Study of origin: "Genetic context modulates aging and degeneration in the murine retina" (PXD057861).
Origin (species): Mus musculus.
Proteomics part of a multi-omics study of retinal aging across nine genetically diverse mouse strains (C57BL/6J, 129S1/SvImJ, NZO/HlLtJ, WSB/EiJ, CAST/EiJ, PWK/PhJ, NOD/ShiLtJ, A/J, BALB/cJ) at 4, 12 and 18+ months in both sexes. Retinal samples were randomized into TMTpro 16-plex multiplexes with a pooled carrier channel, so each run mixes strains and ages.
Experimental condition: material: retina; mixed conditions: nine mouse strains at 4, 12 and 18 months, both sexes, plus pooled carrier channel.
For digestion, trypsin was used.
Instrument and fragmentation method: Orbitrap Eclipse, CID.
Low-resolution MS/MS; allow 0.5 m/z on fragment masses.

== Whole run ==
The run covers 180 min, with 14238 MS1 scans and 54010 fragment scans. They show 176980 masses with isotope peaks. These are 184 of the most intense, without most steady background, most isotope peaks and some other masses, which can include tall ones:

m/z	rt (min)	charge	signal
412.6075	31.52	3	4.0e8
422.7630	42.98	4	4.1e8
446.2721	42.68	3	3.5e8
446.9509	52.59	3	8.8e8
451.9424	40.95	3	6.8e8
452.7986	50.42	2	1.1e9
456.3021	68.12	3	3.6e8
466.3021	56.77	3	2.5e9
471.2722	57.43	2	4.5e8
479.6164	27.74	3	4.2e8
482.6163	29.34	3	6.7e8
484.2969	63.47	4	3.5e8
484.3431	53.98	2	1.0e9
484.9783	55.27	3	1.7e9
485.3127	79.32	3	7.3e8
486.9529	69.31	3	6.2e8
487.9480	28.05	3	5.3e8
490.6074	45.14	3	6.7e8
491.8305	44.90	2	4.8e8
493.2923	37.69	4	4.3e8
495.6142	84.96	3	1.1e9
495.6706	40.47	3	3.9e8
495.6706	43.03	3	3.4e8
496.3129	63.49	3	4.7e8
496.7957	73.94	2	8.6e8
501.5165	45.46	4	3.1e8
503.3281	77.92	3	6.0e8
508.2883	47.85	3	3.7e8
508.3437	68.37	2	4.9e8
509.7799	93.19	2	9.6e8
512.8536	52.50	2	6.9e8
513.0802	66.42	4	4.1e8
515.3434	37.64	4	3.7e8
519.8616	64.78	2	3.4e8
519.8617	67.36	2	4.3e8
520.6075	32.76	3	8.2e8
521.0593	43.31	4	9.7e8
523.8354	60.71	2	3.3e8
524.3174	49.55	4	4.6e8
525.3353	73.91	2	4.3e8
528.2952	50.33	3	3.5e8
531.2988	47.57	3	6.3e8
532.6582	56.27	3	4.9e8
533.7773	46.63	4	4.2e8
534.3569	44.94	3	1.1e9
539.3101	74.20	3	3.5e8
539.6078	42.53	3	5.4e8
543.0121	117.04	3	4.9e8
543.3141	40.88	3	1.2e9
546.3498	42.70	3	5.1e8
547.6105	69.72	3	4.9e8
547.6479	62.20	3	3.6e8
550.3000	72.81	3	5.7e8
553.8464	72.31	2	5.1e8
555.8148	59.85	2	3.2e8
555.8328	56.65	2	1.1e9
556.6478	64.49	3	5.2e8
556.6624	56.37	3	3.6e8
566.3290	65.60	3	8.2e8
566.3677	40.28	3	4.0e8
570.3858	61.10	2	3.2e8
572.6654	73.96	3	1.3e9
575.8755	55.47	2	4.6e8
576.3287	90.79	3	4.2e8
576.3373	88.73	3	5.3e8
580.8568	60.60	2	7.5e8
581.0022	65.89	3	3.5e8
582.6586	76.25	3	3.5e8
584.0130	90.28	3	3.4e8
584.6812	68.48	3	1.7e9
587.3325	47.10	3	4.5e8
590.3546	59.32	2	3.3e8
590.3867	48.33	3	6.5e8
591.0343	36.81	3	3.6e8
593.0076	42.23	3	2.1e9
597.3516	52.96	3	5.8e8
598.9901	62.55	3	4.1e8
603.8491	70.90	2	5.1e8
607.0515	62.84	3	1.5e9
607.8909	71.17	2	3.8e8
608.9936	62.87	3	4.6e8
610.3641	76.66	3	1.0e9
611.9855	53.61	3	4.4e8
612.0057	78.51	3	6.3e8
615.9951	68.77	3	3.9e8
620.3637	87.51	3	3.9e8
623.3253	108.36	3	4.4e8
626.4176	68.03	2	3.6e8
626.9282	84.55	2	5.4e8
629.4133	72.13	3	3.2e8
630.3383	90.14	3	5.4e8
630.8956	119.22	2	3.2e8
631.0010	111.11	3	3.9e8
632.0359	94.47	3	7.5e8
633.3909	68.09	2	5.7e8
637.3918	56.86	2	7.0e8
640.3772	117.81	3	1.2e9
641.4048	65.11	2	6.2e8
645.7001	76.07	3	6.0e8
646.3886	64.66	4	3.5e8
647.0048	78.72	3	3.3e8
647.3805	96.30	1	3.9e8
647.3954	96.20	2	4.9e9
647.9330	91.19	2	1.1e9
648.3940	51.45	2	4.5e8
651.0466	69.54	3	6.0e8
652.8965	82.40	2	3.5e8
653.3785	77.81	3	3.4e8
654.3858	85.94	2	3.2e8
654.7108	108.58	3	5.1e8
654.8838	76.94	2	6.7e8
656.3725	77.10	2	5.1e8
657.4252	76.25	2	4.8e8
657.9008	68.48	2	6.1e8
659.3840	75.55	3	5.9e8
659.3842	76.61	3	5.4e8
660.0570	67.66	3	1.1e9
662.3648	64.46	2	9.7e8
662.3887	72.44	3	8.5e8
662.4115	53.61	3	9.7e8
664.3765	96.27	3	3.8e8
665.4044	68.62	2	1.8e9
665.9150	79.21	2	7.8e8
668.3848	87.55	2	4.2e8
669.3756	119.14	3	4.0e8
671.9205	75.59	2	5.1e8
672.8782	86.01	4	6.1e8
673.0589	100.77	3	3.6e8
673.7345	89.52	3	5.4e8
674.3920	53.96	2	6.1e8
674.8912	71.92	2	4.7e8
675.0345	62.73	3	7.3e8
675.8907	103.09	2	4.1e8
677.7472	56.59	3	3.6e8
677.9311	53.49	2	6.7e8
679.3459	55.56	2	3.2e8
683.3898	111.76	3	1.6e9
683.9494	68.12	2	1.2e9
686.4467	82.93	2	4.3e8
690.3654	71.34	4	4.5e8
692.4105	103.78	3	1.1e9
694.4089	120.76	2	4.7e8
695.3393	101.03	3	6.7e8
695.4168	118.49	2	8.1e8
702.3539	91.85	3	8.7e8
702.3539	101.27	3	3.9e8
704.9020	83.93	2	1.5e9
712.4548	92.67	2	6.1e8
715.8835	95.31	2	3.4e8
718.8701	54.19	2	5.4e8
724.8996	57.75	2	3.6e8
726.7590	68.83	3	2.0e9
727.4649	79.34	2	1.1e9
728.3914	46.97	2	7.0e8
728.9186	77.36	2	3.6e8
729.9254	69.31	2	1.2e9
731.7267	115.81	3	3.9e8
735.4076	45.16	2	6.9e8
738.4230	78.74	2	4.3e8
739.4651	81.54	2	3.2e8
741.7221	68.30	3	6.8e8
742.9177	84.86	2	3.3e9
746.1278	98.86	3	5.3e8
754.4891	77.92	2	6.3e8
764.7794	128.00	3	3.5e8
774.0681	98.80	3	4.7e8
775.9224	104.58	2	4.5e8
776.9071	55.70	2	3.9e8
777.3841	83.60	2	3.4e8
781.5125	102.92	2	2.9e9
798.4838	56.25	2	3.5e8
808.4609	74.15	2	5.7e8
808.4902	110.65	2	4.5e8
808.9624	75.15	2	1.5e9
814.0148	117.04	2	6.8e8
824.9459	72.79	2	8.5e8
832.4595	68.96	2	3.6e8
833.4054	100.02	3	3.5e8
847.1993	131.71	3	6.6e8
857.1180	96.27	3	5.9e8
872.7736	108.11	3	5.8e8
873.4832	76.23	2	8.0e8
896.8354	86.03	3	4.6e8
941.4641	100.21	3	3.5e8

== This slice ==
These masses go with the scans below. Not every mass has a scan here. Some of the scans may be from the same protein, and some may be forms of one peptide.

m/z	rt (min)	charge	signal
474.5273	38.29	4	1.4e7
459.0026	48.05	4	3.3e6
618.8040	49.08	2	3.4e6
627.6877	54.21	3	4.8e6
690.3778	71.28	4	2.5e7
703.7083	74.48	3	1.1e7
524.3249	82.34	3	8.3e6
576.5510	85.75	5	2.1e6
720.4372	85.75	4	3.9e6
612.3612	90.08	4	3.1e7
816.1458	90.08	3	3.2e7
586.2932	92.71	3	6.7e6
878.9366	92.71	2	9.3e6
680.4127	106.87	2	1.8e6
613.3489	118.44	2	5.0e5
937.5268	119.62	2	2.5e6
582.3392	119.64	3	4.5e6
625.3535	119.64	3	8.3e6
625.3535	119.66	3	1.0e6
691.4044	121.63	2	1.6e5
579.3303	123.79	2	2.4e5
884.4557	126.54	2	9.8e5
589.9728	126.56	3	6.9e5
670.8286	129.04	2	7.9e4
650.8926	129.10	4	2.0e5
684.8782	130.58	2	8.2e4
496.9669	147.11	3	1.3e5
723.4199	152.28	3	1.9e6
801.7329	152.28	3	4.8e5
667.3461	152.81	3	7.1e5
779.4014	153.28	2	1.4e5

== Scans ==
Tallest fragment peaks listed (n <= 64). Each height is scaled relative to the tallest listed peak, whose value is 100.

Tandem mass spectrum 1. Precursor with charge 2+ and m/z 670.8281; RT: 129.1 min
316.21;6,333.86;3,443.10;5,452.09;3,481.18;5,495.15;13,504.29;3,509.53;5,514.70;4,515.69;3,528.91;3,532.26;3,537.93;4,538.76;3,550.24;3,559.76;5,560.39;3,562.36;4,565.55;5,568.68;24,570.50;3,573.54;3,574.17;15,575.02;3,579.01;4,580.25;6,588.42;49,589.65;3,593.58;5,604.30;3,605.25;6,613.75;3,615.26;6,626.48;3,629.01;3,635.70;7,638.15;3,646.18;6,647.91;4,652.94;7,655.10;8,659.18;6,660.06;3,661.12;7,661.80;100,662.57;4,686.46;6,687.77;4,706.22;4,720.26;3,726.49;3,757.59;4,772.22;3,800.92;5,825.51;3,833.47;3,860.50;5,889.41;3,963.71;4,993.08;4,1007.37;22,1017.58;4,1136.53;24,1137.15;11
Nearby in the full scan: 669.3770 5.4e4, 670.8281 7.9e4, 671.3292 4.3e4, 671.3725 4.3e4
Peak identities:
mz,ion
481.18,y3
550.24,y4-H2O
615.26,b2
655.10,y5
661.80,prec-H2O^2+
686.46,b3
860.50,b5
1007.37,b6
1136.53,b7
Candidate: [TMTpro]-YFASSFEW - 0.98
Protein: F-box only protein 2 (Fbxo2, Q80UW2)

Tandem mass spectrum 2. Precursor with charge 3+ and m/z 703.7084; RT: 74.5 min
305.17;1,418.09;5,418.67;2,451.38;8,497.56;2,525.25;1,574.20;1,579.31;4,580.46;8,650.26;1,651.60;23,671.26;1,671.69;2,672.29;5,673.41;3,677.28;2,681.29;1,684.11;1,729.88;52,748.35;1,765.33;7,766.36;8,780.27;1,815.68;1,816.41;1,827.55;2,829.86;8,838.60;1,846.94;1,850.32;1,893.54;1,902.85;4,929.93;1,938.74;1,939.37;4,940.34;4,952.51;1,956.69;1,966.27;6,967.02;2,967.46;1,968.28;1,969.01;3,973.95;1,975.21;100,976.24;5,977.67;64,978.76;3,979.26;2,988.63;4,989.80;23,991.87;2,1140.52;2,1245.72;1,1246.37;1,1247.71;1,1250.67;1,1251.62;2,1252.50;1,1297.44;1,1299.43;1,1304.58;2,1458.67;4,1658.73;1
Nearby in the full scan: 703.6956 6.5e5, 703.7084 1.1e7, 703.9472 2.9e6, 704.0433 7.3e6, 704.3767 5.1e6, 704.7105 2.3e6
Peak identities:
mz,ion
451.38,y1
579.31,b6^2+
580.46,y2
651.60,y3
672.29,b7^2+
729.88,b8^2+
765.33,b9^2+
766.36,y4
829.86,b10^2+
1458.67,b8
Candidate: [TMTpro]-IRPYC[Carbamidomethyl]YWDAEK[TMTpro] - 0.99
Protein: Aspartate aminotransferase, cytoplasmic (Got1, P05201)

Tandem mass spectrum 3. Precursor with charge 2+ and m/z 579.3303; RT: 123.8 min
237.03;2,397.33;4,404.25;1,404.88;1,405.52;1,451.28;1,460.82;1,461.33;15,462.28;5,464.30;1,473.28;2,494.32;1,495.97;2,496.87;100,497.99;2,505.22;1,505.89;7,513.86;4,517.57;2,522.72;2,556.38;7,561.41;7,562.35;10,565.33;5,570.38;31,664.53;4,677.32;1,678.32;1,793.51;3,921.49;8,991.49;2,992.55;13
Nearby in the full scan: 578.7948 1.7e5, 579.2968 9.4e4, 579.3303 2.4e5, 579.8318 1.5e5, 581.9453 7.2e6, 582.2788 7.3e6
Peak identities:
mz,ion
237.03,y2
570.38,prec-H2O^2+
664.53,b3
793.51,b4
921.49,b5
992.55,b6
Candidate: [TMTpro]-VLFEQAF - 0.99
Protein: REST corepressor 1 (Rcor1, Q8CFE3) (or a close relative)

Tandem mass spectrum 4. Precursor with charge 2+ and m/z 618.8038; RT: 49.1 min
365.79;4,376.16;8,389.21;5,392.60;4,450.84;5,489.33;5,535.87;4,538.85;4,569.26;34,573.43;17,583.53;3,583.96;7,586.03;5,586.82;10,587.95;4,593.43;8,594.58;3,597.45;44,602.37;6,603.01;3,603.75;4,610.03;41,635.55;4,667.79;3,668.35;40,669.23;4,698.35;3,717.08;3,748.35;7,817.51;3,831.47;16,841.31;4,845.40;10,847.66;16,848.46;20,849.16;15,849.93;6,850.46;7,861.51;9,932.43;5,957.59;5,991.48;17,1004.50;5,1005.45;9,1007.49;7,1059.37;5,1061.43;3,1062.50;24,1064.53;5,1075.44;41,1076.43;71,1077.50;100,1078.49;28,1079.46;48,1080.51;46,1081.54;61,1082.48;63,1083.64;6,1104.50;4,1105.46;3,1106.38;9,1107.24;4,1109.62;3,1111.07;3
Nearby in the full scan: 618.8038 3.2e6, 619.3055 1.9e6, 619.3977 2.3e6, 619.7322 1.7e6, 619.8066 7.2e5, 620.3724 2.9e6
Peak identities:
mz,ion
389.21,y3-NH3
569.26,y4
610.03,prec-H2O^2+
668.35,b3
669.23,b3 isotope
698.35,y5
831.47,b4
845.40,y6
991.48,b5
1062.50,b6
Candidate: [TMTpro]-SFEYC[Carbamidomethyl]AR - 0.98
Protein: Mitochondrial Rho GTPase 1 (Rhot1, Q8BG51)

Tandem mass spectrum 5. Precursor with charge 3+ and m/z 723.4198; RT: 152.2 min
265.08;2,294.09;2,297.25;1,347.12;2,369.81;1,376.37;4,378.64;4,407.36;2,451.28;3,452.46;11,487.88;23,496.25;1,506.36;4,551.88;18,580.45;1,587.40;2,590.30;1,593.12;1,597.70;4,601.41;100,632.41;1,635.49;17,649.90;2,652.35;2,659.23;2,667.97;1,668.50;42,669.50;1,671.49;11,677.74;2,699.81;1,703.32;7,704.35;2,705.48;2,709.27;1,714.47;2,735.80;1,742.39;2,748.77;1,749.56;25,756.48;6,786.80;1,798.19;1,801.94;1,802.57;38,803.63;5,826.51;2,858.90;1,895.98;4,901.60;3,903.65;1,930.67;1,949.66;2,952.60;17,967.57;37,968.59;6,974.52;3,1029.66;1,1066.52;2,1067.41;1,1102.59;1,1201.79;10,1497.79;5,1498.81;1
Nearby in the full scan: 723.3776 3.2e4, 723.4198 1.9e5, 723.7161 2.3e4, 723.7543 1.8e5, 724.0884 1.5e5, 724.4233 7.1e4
Peak identities:
mz,ion
265.08,y2
376.37,b1
452.46,b6^2+
487.88,b7^2+
551.88,b8^2+
601.41,b9^2+
671.49,y6
749.56,b12^2+
756.48,b5
895.98,b15^2+
952.60,b16^2+
967.57,y9
968.59,y9 isotope
974.52,b7
1066.52,y10
1067.41,y10 isotope
1201.79,b9
1497.79,b12
1498.81,b12 isotope
Candidate: [TMTpro]-APPSVFAQVPQAPPVLVF - 0.99
Protein: Aspartate aminotransferase, cytoplasmic (Got1, P05201)

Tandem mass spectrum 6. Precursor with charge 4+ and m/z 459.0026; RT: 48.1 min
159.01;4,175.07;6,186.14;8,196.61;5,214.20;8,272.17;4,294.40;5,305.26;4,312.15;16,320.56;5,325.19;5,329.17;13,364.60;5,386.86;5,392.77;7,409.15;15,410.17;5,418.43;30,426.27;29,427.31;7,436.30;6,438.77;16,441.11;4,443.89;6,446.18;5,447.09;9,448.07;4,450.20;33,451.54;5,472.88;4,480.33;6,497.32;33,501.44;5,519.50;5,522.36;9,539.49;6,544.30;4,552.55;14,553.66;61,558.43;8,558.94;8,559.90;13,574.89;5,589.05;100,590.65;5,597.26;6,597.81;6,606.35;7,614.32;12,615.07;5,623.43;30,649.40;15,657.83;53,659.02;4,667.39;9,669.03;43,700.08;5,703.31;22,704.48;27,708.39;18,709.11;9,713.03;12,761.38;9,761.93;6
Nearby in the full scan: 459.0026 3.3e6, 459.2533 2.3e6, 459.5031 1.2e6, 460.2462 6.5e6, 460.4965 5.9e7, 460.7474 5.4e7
Peak identities:
mz,ion
175.07,y1
312.15,y2
329.17,y5^2+
409.15,y3-NH3
410.17,y3-NH3 isotope
418.43,b1
426.27,y3
427.31,y3 isotope
497.32,y4
519.50,b2
553.66,b7^2+
589.05,b8^2+
606.35,b3
614.32,y10^2+
657.83,y11^2+
669.03,b9^2+
704.48,b10^2+
708.39,y12^2+
761.38,b11^2+
Candidate: [TMTpro]-LTSFRPVAC[Carbamidomethyl]ANHR - 0.99
Protein: Beta-crystallin A4 (Cryba4, Q9JJV0)

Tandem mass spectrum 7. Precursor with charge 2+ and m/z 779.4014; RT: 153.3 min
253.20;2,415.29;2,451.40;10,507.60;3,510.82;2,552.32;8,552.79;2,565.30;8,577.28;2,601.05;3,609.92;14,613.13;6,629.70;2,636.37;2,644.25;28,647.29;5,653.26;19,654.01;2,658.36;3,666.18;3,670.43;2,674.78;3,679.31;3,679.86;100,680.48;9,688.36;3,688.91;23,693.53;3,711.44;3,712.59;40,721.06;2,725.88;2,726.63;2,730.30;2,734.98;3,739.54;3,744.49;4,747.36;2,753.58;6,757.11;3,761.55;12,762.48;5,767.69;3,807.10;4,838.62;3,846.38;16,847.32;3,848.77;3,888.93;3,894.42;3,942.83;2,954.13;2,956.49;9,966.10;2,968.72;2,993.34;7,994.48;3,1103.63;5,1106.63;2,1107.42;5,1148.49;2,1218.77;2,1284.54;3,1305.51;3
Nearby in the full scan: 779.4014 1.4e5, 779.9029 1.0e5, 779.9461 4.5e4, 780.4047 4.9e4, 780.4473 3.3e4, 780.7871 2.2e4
Peak identities:
mz,ion
253.20,y2
565.30,b2
712.59,b3
846.38,y7
847.32,y7 isotope
956.49,b5
993.34,y8
994.48,y8 isotope
1103.63,b6
1218.77,b7
1305.51,b8
Candidate: [TMTpro]-FLFPFFDSAY - 0.99
Protein: Aspartate aminotransferase, cytoplasmic (Got1, P05201)

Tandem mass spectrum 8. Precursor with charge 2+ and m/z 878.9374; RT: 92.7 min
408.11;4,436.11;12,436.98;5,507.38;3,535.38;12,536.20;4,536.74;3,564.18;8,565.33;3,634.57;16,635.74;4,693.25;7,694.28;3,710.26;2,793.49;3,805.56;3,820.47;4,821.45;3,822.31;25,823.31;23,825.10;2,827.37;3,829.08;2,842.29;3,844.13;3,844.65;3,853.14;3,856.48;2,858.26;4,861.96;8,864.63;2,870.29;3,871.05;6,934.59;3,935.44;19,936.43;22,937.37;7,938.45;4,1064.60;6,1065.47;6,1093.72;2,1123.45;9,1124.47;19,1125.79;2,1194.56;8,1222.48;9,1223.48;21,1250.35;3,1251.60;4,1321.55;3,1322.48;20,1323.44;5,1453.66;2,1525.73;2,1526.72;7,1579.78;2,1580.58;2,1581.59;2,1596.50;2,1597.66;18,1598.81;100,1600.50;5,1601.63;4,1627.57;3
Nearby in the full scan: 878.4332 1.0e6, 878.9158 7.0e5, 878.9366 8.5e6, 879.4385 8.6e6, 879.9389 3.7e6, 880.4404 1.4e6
Peak identities:
mz,ion
436.11,b1
436.98,b1 isotope
535.38,b2
536.20,b2 isotope
564.18,y5
565.33,y5 isotope
693.25,y6
694.28,y6 isotope
820.47,b4
822.31,y7
935.44,b5
1064.60,b6
1123.45,y9
1222.48,y10
1321.55,y11
1525.73,b10
Candidate: [TMTpro]-MVVWDEEGFQGR - 0.99
Protein: Beta-crystallin A4 (Cryba4, Q9JJV0)

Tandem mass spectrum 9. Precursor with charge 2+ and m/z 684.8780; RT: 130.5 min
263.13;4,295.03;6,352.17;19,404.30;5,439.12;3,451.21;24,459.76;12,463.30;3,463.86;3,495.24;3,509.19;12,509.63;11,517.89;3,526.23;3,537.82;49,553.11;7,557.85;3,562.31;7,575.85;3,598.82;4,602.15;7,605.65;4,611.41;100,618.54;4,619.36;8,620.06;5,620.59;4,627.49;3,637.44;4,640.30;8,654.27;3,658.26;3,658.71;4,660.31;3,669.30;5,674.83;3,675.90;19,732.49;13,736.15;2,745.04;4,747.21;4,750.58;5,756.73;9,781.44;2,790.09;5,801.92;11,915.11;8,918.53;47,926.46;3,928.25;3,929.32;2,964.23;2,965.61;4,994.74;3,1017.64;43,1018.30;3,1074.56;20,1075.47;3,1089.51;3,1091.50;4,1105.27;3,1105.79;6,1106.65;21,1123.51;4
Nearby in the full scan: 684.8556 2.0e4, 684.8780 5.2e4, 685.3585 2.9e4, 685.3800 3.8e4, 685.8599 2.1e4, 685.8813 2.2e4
Peak identities:
mz,ion
295.03,y2
352.17,y3
404.30,b1
451.21,y4
619.36,y5-H2O
637.44,y5
675.90,prec-H2O^2+
732.49,b5
918.53,b6
965.61,y9
1017.64,b7
1074.56,b8
1075.47,b8 isotope
Candidate: [TMTpro]-VLSGAWVGFE - 0.99
Protein: Beta-crystallin A4 (Cryba4, Q9JJV0)

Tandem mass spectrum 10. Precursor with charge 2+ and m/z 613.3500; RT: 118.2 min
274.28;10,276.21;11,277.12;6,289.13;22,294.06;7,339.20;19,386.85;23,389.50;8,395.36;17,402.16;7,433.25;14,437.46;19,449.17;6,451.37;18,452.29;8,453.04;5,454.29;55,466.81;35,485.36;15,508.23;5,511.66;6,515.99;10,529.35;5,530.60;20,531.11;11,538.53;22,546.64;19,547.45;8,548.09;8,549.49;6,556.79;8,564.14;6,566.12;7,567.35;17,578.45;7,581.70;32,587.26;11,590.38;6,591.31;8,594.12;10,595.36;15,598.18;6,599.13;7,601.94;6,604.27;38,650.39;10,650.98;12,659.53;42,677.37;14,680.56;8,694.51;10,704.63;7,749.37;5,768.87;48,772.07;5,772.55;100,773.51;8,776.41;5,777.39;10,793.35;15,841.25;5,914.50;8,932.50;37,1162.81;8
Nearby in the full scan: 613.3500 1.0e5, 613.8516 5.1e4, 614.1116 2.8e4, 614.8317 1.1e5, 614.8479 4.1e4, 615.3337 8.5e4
Peak identities:
mz,ion
276.21,y2-H2O
294.06,y2
433.25,b1
454.29,y3
529.35,b2-NH3
546.64,b2
547.45,b2 isotope
567.35,y4
604.27,prec-H2O^2+
659.53,b3
680.56,y5
772.55,b4
773.51,b4 isotope
776.41,y6-NH3
793.35,y6
914.50,b5-H2O
932.50,b5
Candidate: [TMTpro]-QLLLC[Carbamidomethyl]QF - 0.99
Protein: Cap-specific mRNA (nucleoside-2'-O-)-methyltransferase 1 (Cmtr1, Q9DBC3)

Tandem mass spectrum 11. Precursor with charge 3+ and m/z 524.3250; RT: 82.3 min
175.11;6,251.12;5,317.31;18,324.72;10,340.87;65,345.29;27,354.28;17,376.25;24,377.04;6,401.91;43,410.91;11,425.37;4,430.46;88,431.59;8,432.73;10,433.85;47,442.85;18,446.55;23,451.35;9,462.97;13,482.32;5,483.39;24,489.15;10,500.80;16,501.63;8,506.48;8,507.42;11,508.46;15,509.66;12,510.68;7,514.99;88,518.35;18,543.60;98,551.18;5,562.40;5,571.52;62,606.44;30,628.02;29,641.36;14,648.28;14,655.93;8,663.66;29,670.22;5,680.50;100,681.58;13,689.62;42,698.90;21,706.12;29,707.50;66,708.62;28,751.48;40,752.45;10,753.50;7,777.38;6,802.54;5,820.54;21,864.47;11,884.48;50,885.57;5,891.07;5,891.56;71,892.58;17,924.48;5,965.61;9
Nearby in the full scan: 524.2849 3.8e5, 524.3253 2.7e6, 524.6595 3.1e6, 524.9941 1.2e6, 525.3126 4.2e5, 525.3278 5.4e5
Peak identities:
mz,ion
175.11,y1
317.31,y3
340.87,y6^2+
376.25,y7^2+
430.46,y4
431.59,y4 isotope
432.73,y8^2+
446.55,b6^2+
483.39,y9^2+
507.42,b2
514.99,b7^2+
518.35,prec-H2O^3+
543.60,y5
562.40,b8-H2O^2+
571.52,b8^2+
606.44,b3
628.02,b9^2+
663.66,b10^2+
680.50,y6
681.58,y6 isotope
698.90,b11^2+
707.50,b4
708.62,b4 isotope
751.48,y7
752.45,y7 isotope
802.54,b5-H2O
820.54,b5
864.47,y8
891.56,b6
892.58,b6 isotope
965.61,y9
Candidate: [TMTpro]-TTVTLAHLLAAR - 0.99
Protein: Protein FAM98B (Fam98b, Q80VD1)

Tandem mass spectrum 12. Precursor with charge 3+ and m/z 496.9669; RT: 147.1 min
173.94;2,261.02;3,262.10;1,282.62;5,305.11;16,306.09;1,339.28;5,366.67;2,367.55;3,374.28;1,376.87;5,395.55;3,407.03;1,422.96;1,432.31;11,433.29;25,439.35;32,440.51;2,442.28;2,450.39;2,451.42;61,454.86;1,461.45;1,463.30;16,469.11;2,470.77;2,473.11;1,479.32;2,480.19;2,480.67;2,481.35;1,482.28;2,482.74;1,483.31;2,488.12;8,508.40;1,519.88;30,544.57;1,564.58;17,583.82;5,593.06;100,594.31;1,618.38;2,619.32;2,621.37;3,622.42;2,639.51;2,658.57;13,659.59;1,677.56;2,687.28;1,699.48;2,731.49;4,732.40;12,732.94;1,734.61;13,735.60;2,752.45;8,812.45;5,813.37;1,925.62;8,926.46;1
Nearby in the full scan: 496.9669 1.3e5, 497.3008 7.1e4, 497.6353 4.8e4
Peak identities:
mz,ion
305.11,b2
339.28,y3^2+
433.29,y1-H2O
451.42,y1
463.30,b8^2+
519.88,b9^2+
564.58,y2
593.06,y8^2+
658.57,y9^2+
812.45,b7
813.37,b7 isotope
925.62,b8
926.46,b8 isotope
Candidate: [Acetyl]-MMPTPVILLK[TMTpro] - 0.99
Protein: T-complex protein 1 subunit eta (Cct7, P80313)

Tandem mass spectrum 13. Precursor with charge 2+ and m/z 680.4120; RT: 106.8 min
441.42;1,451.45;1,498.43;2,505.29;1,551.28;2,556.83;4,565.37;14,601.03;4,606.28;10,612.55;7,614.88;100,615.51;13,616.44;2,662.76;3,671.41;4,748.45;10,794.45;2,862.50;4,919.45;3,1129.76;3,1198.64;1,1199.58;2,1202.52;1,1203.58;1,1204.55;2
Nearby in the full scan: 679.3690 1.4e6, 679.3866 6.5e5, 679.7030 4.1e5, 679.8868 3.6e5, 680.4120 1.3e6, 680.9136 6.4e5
Peak identities:
mz,ion
441.42,y4
612.55,y6
671.41,prec-H2O^2+
748.45,b5
862.50,b6
919.45,b7
1129.76,b9
Candidate: [TMTpro]-TVSGVNGPLVI - 0.90
Protein: V-type proton ATPase subunit B, brain isoform (Atp6v1b2, P62814)

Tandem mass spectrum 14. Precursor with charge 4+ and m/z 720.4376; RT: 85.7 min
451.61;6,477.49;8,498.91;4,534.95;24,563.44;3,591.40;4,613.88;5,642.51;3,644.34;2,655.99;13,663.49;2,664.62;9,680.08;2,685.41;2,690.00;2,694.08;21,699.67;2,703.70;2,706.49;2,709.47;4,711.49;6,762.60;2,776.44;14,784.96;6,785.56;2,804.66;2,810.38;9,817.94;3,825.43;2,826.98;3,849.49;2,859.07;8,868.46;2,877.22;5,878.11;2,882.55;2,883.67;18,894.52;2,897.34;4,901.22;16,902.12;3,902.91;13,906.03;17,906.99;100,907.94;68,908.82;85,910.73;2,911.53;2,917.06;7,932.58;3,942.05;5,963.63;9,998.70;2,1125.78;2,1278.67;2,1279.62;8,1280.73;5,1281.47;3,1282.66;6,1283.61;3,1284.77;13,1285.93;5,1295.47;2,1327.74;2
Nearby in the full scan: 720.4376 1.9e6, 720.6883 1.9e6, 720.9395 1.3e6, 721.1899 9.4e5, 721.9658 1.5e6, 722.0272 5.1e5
Peak identities:
mz,ion
477.49,b3^2+
498.91,y3^2+
534.95,b4^2+
563.44,y4^2+
591.40,b5^2+
613.88,y5^2+
655.99,b6^2+
664.62,y6^2+
784.96,y8^2+
810.38,b13^3+ or a2
826.98,b9^2+
883.67,y2
906.03,y10^2+
942.05,b11^2+
963.63,y11^2+
998.70,b12^2+
Candidate: [TMTpro]-TK[TMTpro]DDLEQLTTEIK[TMTpro]K[TMTpro] - 0.99
Protein: Syntaxin-3 (Stx3, Q64704)

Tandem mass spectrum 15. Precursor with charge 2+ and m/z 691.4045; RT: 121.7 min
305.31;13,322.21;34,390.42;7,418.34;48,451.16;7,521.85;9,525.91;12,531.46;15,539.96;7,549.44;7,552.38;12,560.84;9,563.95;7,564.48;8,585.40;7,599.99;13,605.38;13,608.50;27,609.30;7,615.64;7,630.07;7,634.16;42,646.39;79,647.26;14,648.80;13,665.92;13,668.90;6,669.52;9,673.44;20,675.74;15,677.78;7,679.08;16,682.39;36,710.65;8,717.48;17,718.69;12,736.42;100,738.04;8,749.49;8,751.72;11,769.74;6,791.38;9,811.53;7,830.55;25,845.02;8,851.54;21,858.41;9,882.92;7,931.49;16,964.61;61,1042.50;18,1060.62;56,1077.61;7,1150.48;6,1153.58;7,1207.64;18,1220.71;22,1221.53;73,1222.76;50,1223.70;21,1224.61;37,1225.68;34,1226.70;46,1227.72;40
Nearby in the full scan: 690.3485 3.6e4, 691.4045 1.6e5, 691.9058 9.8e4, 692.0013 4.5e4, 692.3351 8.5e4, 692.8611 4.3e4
Peak identities:
mz,ion
322.21,y2
390.42,a1
418.34,b1
451.16,y3
531.46,b2
552.38,y4
646.39,b3
647.26,b3 isotope
682.39,prec-H2O^2+
717.48,b4
736.42,y6
830.55,b5
851.54,y7
931.49,b6
964.61,y8
1060.62,b7
1207.64,b8
Candidate: [TMTpro]-ILDALTEFR - 0.99
Protein: Folliculin-interacting protein 1 (Fnip1, Q68FD7)

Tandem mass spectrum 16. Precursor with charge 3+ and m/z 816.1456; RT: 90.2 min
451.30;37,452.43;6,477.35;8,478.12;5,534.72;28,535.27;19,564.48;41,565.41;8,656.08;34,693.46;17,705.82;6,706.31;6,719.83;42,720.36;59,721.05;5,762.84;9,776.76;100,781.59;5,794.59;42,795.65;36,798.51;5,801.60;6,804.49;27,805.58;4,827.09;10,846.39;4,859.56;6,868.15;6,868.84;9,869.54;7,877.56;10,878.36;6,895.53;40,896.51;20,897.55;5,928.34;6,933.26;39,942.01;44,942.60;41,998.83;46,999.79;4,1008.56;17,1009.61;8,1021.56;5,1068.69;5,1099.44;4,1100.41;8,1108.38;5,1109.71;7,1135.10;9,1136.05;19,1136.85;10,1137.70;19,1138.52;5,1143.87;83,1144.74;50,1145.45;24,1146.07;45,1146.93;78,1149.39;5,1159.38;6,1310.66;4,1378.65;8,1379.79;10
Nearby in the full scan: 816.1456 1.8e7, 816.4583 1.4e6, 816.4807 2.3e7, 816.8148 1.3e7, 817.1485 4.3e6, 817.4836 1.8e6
Against scan 14, this peptide measures about 432.31 Da lighter. Shared peaks include scan 14's b3^2+, b4^2+, b6^2+, b9^2+, b11^2+ and b12^2+. Moved by the same mass: scan 14's y2 to 451.30 (y1 here).
Peak identities:
mz,ion
451.30,y1
452.43,y1 isotope
477.35,b3^2+
534.72,b4^2+
564.48,y2
565.41,y2 isotope
656.08,b6^2+
693.46,y3
720.36,b7^2+
776.76,b8^2+
794.59,y4
827.09,b9^2+
868.84,b10-H2O^2+ or b10-NH3^2+
877.56,b10^2+ or y5-H2O
895.53,y5
896.51,y5 isotope
933.26,b11-H2O^2+
942.01,b11^2+
998.83,b12^2+
1008.56,y6
1009.61,y6 isotope
1021.56,y12^2+
1068.69,b4
1310.66,b6
Candidate: [TMTpro]-TK[TMTpro]DDLEQLTTEIK[TMTpro] - 0.99
Protein: Syntaxin-3 (Stx3, Q64704)

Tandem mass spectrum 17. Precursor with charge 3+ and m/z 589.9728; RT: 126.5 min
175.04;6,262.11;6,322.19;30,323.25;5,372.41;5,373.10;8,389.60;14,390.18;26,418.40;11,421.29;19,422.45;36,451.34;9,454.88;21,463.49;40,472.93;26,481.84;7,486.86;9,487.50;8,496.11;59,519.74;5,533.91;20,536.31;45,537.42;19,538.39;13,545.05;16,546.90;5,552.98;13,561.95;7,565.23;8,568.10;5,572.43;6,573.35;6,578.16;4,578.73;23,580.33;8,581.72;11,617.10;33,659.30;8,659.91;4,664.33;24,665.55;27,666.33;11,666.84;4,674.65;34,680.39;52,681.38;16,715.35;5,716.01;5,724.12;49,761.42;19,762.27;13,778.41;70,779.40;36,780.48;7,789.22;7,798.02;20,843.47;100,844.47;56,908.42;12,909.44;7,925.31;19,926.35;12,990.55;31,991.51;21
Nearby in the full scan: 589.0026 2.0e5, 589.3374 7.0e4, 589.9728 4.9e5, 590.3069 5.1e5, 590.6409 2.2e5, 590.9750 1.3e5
Peak identities:
mz,ion
175.04,y1
322.19,y2
389.60,y6^2+
418.40,b1
421.29,y3
463.49,y7^2+
486.86,b5-H2O^2+
496.11,b5^2+
536.31,y4
545.05,y8^2+
552.98,b6^2+
565.23,b2
617.10,b7^2+
664.33,y5
665.55,b8-H2O^2+
666.84,y10-H2O^2+
674.65,b8^2+
680.39,b3
681.38,b3 isotope
724.12,b9^2+
778.41,y6
779.40,y6 isotope
843.47,b4
844.47,b4 isotope
908.42,y7-NH3
909.44,y7-NH3 isotope
925.31,y7
926.35,y7 isotope
990.55,b5
991.51,b5 isotope
Candidate: [TMTpro]-LFDYFNQDVFR - 0.99
Protein: Inositol polyphosphate-5-phosphatase A (Inpp5a, Q7TNC9)

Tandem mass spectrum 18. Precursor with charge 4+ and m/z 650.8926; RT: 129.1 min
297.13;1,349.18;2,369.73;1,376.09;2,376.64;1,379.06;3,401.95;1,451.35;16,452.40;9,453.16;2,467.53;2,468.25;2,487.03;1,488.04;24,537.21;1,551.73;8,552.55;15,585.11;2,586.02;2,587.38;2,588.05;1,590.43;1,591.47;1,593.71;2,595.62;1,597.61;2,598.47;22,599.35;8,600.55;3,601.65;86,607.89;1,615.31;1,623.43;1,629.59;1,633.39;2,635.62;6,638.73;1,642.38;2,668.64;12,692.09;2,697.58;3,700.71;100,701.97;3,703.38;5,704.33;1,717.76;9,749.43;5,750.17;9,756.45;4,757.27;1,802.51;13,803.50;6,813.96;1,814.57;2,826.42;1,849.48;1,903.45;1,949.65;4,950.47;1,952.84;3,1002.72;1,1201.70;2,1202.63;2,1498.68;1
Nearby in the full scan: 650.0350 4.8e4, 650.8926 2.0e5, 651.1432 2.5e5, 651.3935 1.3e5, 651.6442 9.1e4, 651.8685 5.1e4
Against scan 5, the neutral mass is about 432.30 Da heavier. The peaks in common include that scan's b5, b7^2+, b9, b9^2+, b12^2+ and b16^2+. Shifted by that mass: that scan's y2 to 697.58 (y3 here).
Peak identities:
mz,ion
349.18,y3^2+
451.35,y1
488.04,b7^2+
552.55,y7^2+
598.47,y2
599.35,y2 isotope
601.65,b9^2+
697.58,y3
700.71,y10^2+
749.43,b12^2+
750.17,y11^2+
756.45,b5
757.27,b5 isotope
952.84,b16^2+
1201.70,b9
1202.63,b9 isotope
Candidate: [TMTpro]-APPSVFAQVPQAPPVLVFK[TMTpro] - 0.99
Protein: Aspartate aminotransferase, cytoplasmic (Got1, P05201)

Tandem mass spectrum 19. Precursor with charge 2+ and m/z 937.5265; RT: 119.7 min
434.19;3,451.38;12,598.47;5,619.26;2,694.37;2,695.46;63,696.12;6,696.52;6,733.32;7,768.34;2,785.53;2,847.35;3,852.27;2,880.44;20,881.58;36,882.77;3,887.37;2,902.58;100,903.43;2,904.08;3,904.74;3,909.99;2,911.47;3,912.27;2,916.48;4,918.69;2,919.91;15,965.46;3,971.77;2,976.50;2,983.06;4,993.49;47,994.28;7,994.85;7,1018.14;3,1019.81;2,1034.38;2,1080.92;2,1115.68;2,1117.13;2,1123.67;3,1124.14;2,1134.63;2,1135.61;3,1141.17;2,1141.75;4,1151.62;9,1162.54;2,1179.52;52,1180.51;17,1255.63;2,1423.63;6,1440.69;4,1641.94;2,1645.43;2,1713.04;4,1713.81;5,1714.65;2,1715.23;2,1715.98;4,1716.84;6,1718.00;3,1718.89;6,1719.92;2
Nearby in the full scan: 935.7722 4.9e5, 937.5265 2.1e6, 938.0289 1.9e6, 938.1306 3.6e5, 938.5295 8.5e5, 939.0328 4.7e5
Peak identities:
mz,ion
434.19,b1
451.38,y1
598.47,y2
619.26,b3
695.46,y3
733.32,b4
880.44,b5
881.58,y4
882.77,y4 isotope
965.46,a6
993.49,b6
1123.67,y6-H2O
1141.75,y6
1151.62,a7
1162.54,b7-NH3
1179.52,b7
1180.51,b7 isotope
1255.63,y7
1423.63,b9
1440.69,y9
Candidate: [TMTpro]-EANNFLWPFK[TMTpro] - 0.99
Protein: Large ribosomal subunit protein uL30 (Rpl7, P14148)

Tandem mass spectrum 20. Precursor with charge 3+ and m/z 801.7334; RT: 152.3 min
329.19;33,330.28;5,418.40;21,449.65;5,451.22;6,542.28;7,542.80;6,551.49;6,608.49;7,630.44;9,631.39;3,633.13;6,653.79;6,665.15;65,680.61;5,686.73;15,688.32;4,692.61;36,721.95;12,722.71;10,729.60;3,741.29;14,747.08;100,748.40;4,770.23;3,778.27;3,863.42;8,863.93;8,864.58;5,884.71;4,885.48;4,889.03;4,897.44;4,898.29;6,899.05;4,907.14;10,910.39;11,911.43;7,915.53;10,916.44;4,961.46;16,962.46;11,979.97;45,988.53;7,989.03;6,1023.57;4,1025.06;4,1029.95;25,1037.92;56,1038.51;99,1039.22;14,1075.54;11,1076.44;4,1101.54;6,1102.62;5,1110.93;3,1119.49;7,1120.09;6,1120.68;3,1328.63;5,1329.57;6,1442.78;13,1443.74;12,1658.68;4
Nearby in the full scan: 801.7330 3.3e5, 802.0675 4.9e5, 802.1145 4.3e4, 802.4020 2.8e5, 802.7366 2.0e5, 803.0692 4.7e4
Peak identities:
mz,ion
329.19,y2
418.40,b1
630.44,b3
631.39,b3 isotope
665.15,b9^2+
721.95,b10^2+
863.42,b13^2+
897.44,b6-H2O
907.14,b14^2+
915.53,b6
916.44,b6 isotope
961.46,y8
962.46,y8 isotope
979.97,b15-H2O^2+
988.53,b15^2+
1038.51,b16^2+
1075.54,y9
1076.44,y9 isotope
1101.54,b7
1102.62,b7 isotope
1119.49,b17^2+
1328.63,b9
1442.78,b10
1443.74,b10 isotope
Candidate: [TMTpro]-IPDPSTWNLNPDASYVYF - 0.90
Protein: Phosphoserine aminotransferase (Psat1, Q99K85)

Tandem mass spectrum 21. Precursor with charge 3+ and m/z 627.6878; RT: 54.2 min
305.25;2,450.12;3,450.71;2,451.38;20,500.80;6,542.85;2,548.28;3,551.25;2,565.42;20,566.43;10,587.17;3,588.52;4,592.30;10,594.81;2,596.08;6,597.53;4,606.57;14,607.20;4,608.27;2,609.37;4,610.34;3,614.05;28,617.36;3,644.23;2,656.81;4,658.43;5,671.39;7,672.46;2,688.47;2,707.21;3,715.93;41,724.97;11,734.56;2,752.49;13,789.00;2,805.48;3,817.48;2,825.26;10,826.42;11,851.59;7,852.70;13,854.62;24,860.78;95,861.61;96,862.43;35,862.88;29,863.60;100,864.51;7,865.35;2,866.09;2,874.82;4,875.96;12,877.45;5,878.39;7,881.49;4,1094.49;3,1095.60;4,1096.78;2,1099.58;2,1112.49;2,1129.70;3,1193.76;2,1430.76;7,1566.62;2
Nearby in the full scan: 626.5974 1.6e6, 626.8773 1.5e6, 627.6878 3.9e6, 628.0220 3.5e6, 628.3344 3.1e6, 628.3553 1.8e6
Peak identities:
mz,ion
451.38,y1
500.80,b6^2+
565.42,b7^2+
588.52,y7-H2O^2+
597.53,y7^2+
658.43,b8^2+
671.39,b3-NH3
672.46,b3-NH3 isotope
688.47,b3
715.93,b9^2+
752.49,y3
854.62,b5-H2O
863.60,y4-H2O
881.49,y4
1129.70,b7
1193.76,y7
1430.76,b9
Candidate: [TMTpro]-NRLPSQEWDK[TMTpro] - 0.99
Protein: Alpha-1,3/1,6-mannosyltransferase ALG2 (Alg2, Q9DBE8)

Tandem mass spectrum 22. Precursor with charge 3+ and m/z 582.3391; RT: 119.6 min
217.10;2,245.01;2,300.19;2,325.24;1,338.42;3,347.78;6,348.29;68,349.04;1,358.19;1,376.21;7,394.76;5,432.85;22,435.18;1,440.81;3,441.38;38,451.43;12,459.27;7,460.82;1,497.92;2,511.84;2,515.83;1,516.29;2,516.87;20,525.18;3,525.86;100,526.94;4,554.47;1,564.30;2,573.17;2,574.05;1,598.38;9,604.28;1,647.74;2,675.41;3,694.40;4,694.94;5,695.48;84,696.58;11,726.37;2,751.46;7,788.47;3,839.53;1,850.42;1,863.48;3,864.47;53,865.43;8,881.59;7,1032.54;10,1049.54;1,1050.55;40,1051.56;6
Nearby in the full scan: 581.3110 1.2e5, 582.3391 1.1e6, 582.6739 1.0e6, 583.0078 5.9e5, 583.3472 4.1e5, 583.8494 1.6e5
Relative to scan 19, this peptide measures about 129.04 Da lighter. The two peak together, so the shorter may have broken off the longer in the ion source. Recurring here: scan 19's y1, y2, y3 and y4. Moved by the same mass: scan 19's b5 to 751.46 (b4 here), b6 to 864.47 (b5 here), b7 to 1050.55 (b6 here).
Peak identities:
mz,ion
348.29,a1
432.85,b5^2+
441.38,y4^2+
451.43,y1
516.87,b6-H2O^2+
525.86,b6^2+
598.38,y2
695.48,y3
696.58,y3 isotope
751.46,b4
864.47,b5
865.43,b5 isotope
881.59,y4
1032.54,b6-H2O
1050.55,b6
1051.56,b6 isotope
Candidate: [TMTpro]-ANNFLWPFK[TMTpro] - 0.99
Protein: Large ribosomal subunit protein uL30 (Rpl7, P14148)

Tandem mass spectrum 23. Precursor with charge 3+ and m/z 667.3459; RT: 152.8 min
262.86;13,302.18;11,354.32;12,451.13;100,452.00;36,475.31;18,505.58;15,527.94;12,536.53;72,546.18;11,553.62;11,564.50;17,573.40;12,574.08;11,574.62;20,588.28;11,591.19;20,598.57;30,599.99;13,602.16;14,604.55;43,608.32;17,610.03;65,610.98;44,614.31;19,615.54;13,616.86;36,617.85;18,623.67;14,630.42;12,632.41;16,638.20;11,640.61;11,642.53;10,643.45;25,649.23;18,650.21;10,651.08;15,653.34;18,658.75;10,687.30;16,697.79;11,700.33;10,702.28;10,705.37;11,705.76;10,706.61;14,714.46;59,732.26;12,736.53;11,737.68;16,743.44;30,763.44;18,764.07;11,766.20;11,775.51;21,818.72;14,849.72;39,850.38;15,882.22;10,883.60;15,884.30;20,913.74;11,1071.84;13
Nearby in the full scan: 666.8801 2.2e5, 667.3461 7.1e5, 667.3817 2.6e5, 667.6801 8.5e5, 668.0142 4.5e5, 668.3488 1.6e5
Peak identities:
mz,ion
451.13,y1
452.00,y1 isotope
475.31,b4
573.40,b10^2+
599.99,y8^2+ or b11-H2O^2+
614.31,y2
687.30,b6
763.44,y11^2+
775.51,b14^2+
849.72,y13^2+
Candidate: [Acetyl]-MEGDVLDTLEALGYK[TMTpro] - 0.98
Protein: Protein FAM98B (Fam98b, Q80VD1)

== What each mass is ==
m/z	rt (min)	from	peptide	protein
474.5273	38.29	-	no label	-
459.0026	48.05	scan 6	[TMTpro]-LTSFRPVAC[Carbamidomethyl]ANHR	Cryba4
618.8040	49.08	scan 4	[TMTpro]-SFEYC[Carbamidomethyl]AR	Rhot1
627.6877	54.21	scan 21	[TMTpro]-NRLPSQEWDK[TMTpro]	Alg2
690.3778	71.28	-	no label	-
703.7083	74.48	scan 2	[TMTpro]-IRPYC[Carbamidomethyl]YWDAEK[TMTpro]	Got1
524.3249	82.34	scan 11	[TMTpro]-TTVTLAHLLAAR	Fam98b
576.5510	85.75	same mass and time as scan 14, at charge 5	[TMTpro]-TK[TMTpro]DDLEQLTTEIK[TMTpro]K[TMTpro]	Stx3
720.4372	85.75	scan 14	[TMTpro]-TK[TMTpro]DDLEQLTTEIK[TMTpro]K[TMTpro]	Stx3
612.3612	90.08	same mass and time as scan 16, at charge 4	[TMTpro]-TK[TMTpro]DDLEQLTTEIK[TMTpro]	Stx3
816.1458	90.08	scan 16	[TMTpro]-TK[TMTpro]DDLEQLTTEIK[TMTpro]	Stx3
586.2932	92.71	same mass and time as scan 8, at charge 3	[TMTpro]-MVVWDEEGFQGR	Cryba4
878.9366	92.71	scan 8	[TMTpro]-MVVWDEEGFQGR	Cryba4
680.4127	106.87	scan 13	[TMTpro]-TVSGVNGPLVI	Atp6v1b2
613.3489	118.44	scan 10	[TMTpro]-QLLLC[Carbamidomethyl]QF	Cmtr1
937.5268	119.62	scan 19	[TMTpro]-EANNFLWPFK[TMTpro]	Rpl7
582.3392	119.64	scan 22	[TMTpro]-ANNFLWPFK[TMTpro]	Rpl7
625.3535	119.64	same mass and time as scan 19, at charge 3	[TMTpro]-EANNFLWPFK[TMTpro]	Rpl7
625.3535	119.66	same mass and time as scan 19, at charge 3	[TMTpro]-EANNFLWPFK[TMTpro]	Rpl7
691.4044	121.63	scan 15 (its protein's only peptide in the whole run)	[TMTpro]-ILDALTEFR	Fnip1 (rests on one peptide)
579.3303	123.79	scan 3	[TMTpro]-VLFEQAF	Rcor1 (or a close relative)
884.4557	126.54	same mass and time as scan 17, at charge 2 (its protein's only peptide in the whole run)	[TMTpro]-LFDYFNQDVFR	Inpp5a (rests on one peptide)
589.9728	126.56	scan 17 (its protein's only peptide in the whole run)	[TMTpro]-LFDYFNQDVFR	Inpp5a (rests on one peptide)
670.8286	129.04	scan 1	[TMTpro]-YFASSFEW	Fbxo2
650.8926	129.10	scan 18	[TMTpro]-APPSVFAQVPQAPPVLVFK[TMTpro]	Got1
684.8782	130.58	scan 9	[TMTpro]-VLSGAWVGFE	Cryba4
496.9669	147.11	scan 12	[Acetyl]-MMPTPVILLK[TMTpro]	Cct7
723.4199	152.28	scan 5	[TMTpro]-APPSVFAQVPQAPPVLVF	Got1
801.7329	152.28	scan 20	[TMTpro]-IPDPSTWNLNPDASYVYF	Psat1
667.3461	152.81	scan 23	[Acetyl]-MEGDVLDTLEALGYK[TMTpro]	Fam98b
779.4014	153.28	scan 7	[TMTpro]-FLFPFFDSAY	Got1

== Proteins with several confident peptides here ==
- Scans 2, 5, 7 and 18: 4 peptides of Aspartate aminotransferase, cytoplasmic (Got1, P05201). These scans cover residues 2-20, 156-166 and 217-226 of its 413 residues.
- Scans 6, 8 and 9: 3 peptides of Beta-crystallin A4 (Cryba4, Q9JJV0). These scans cover residues 14-25, 49-58 and 91-103 of its 196 residues.
- Scans 11 and 23: 2 peptides of Protein FAM98B (Fam98b, Q80VD1). These scans cover residues 12-26 and 264-275 of its 429 residues.
- Scans 14 and 16: 2 peptides of Syntaxin-3 (Stx3, Q64704). These scans cover residues 73-86 of its 289 residues.
- Scans 19 and 22: 2 peptides of Large ribosomal subunit protein uL30 (Rpl7, P14148). These scans cover residues 225-234 of its 270 residues.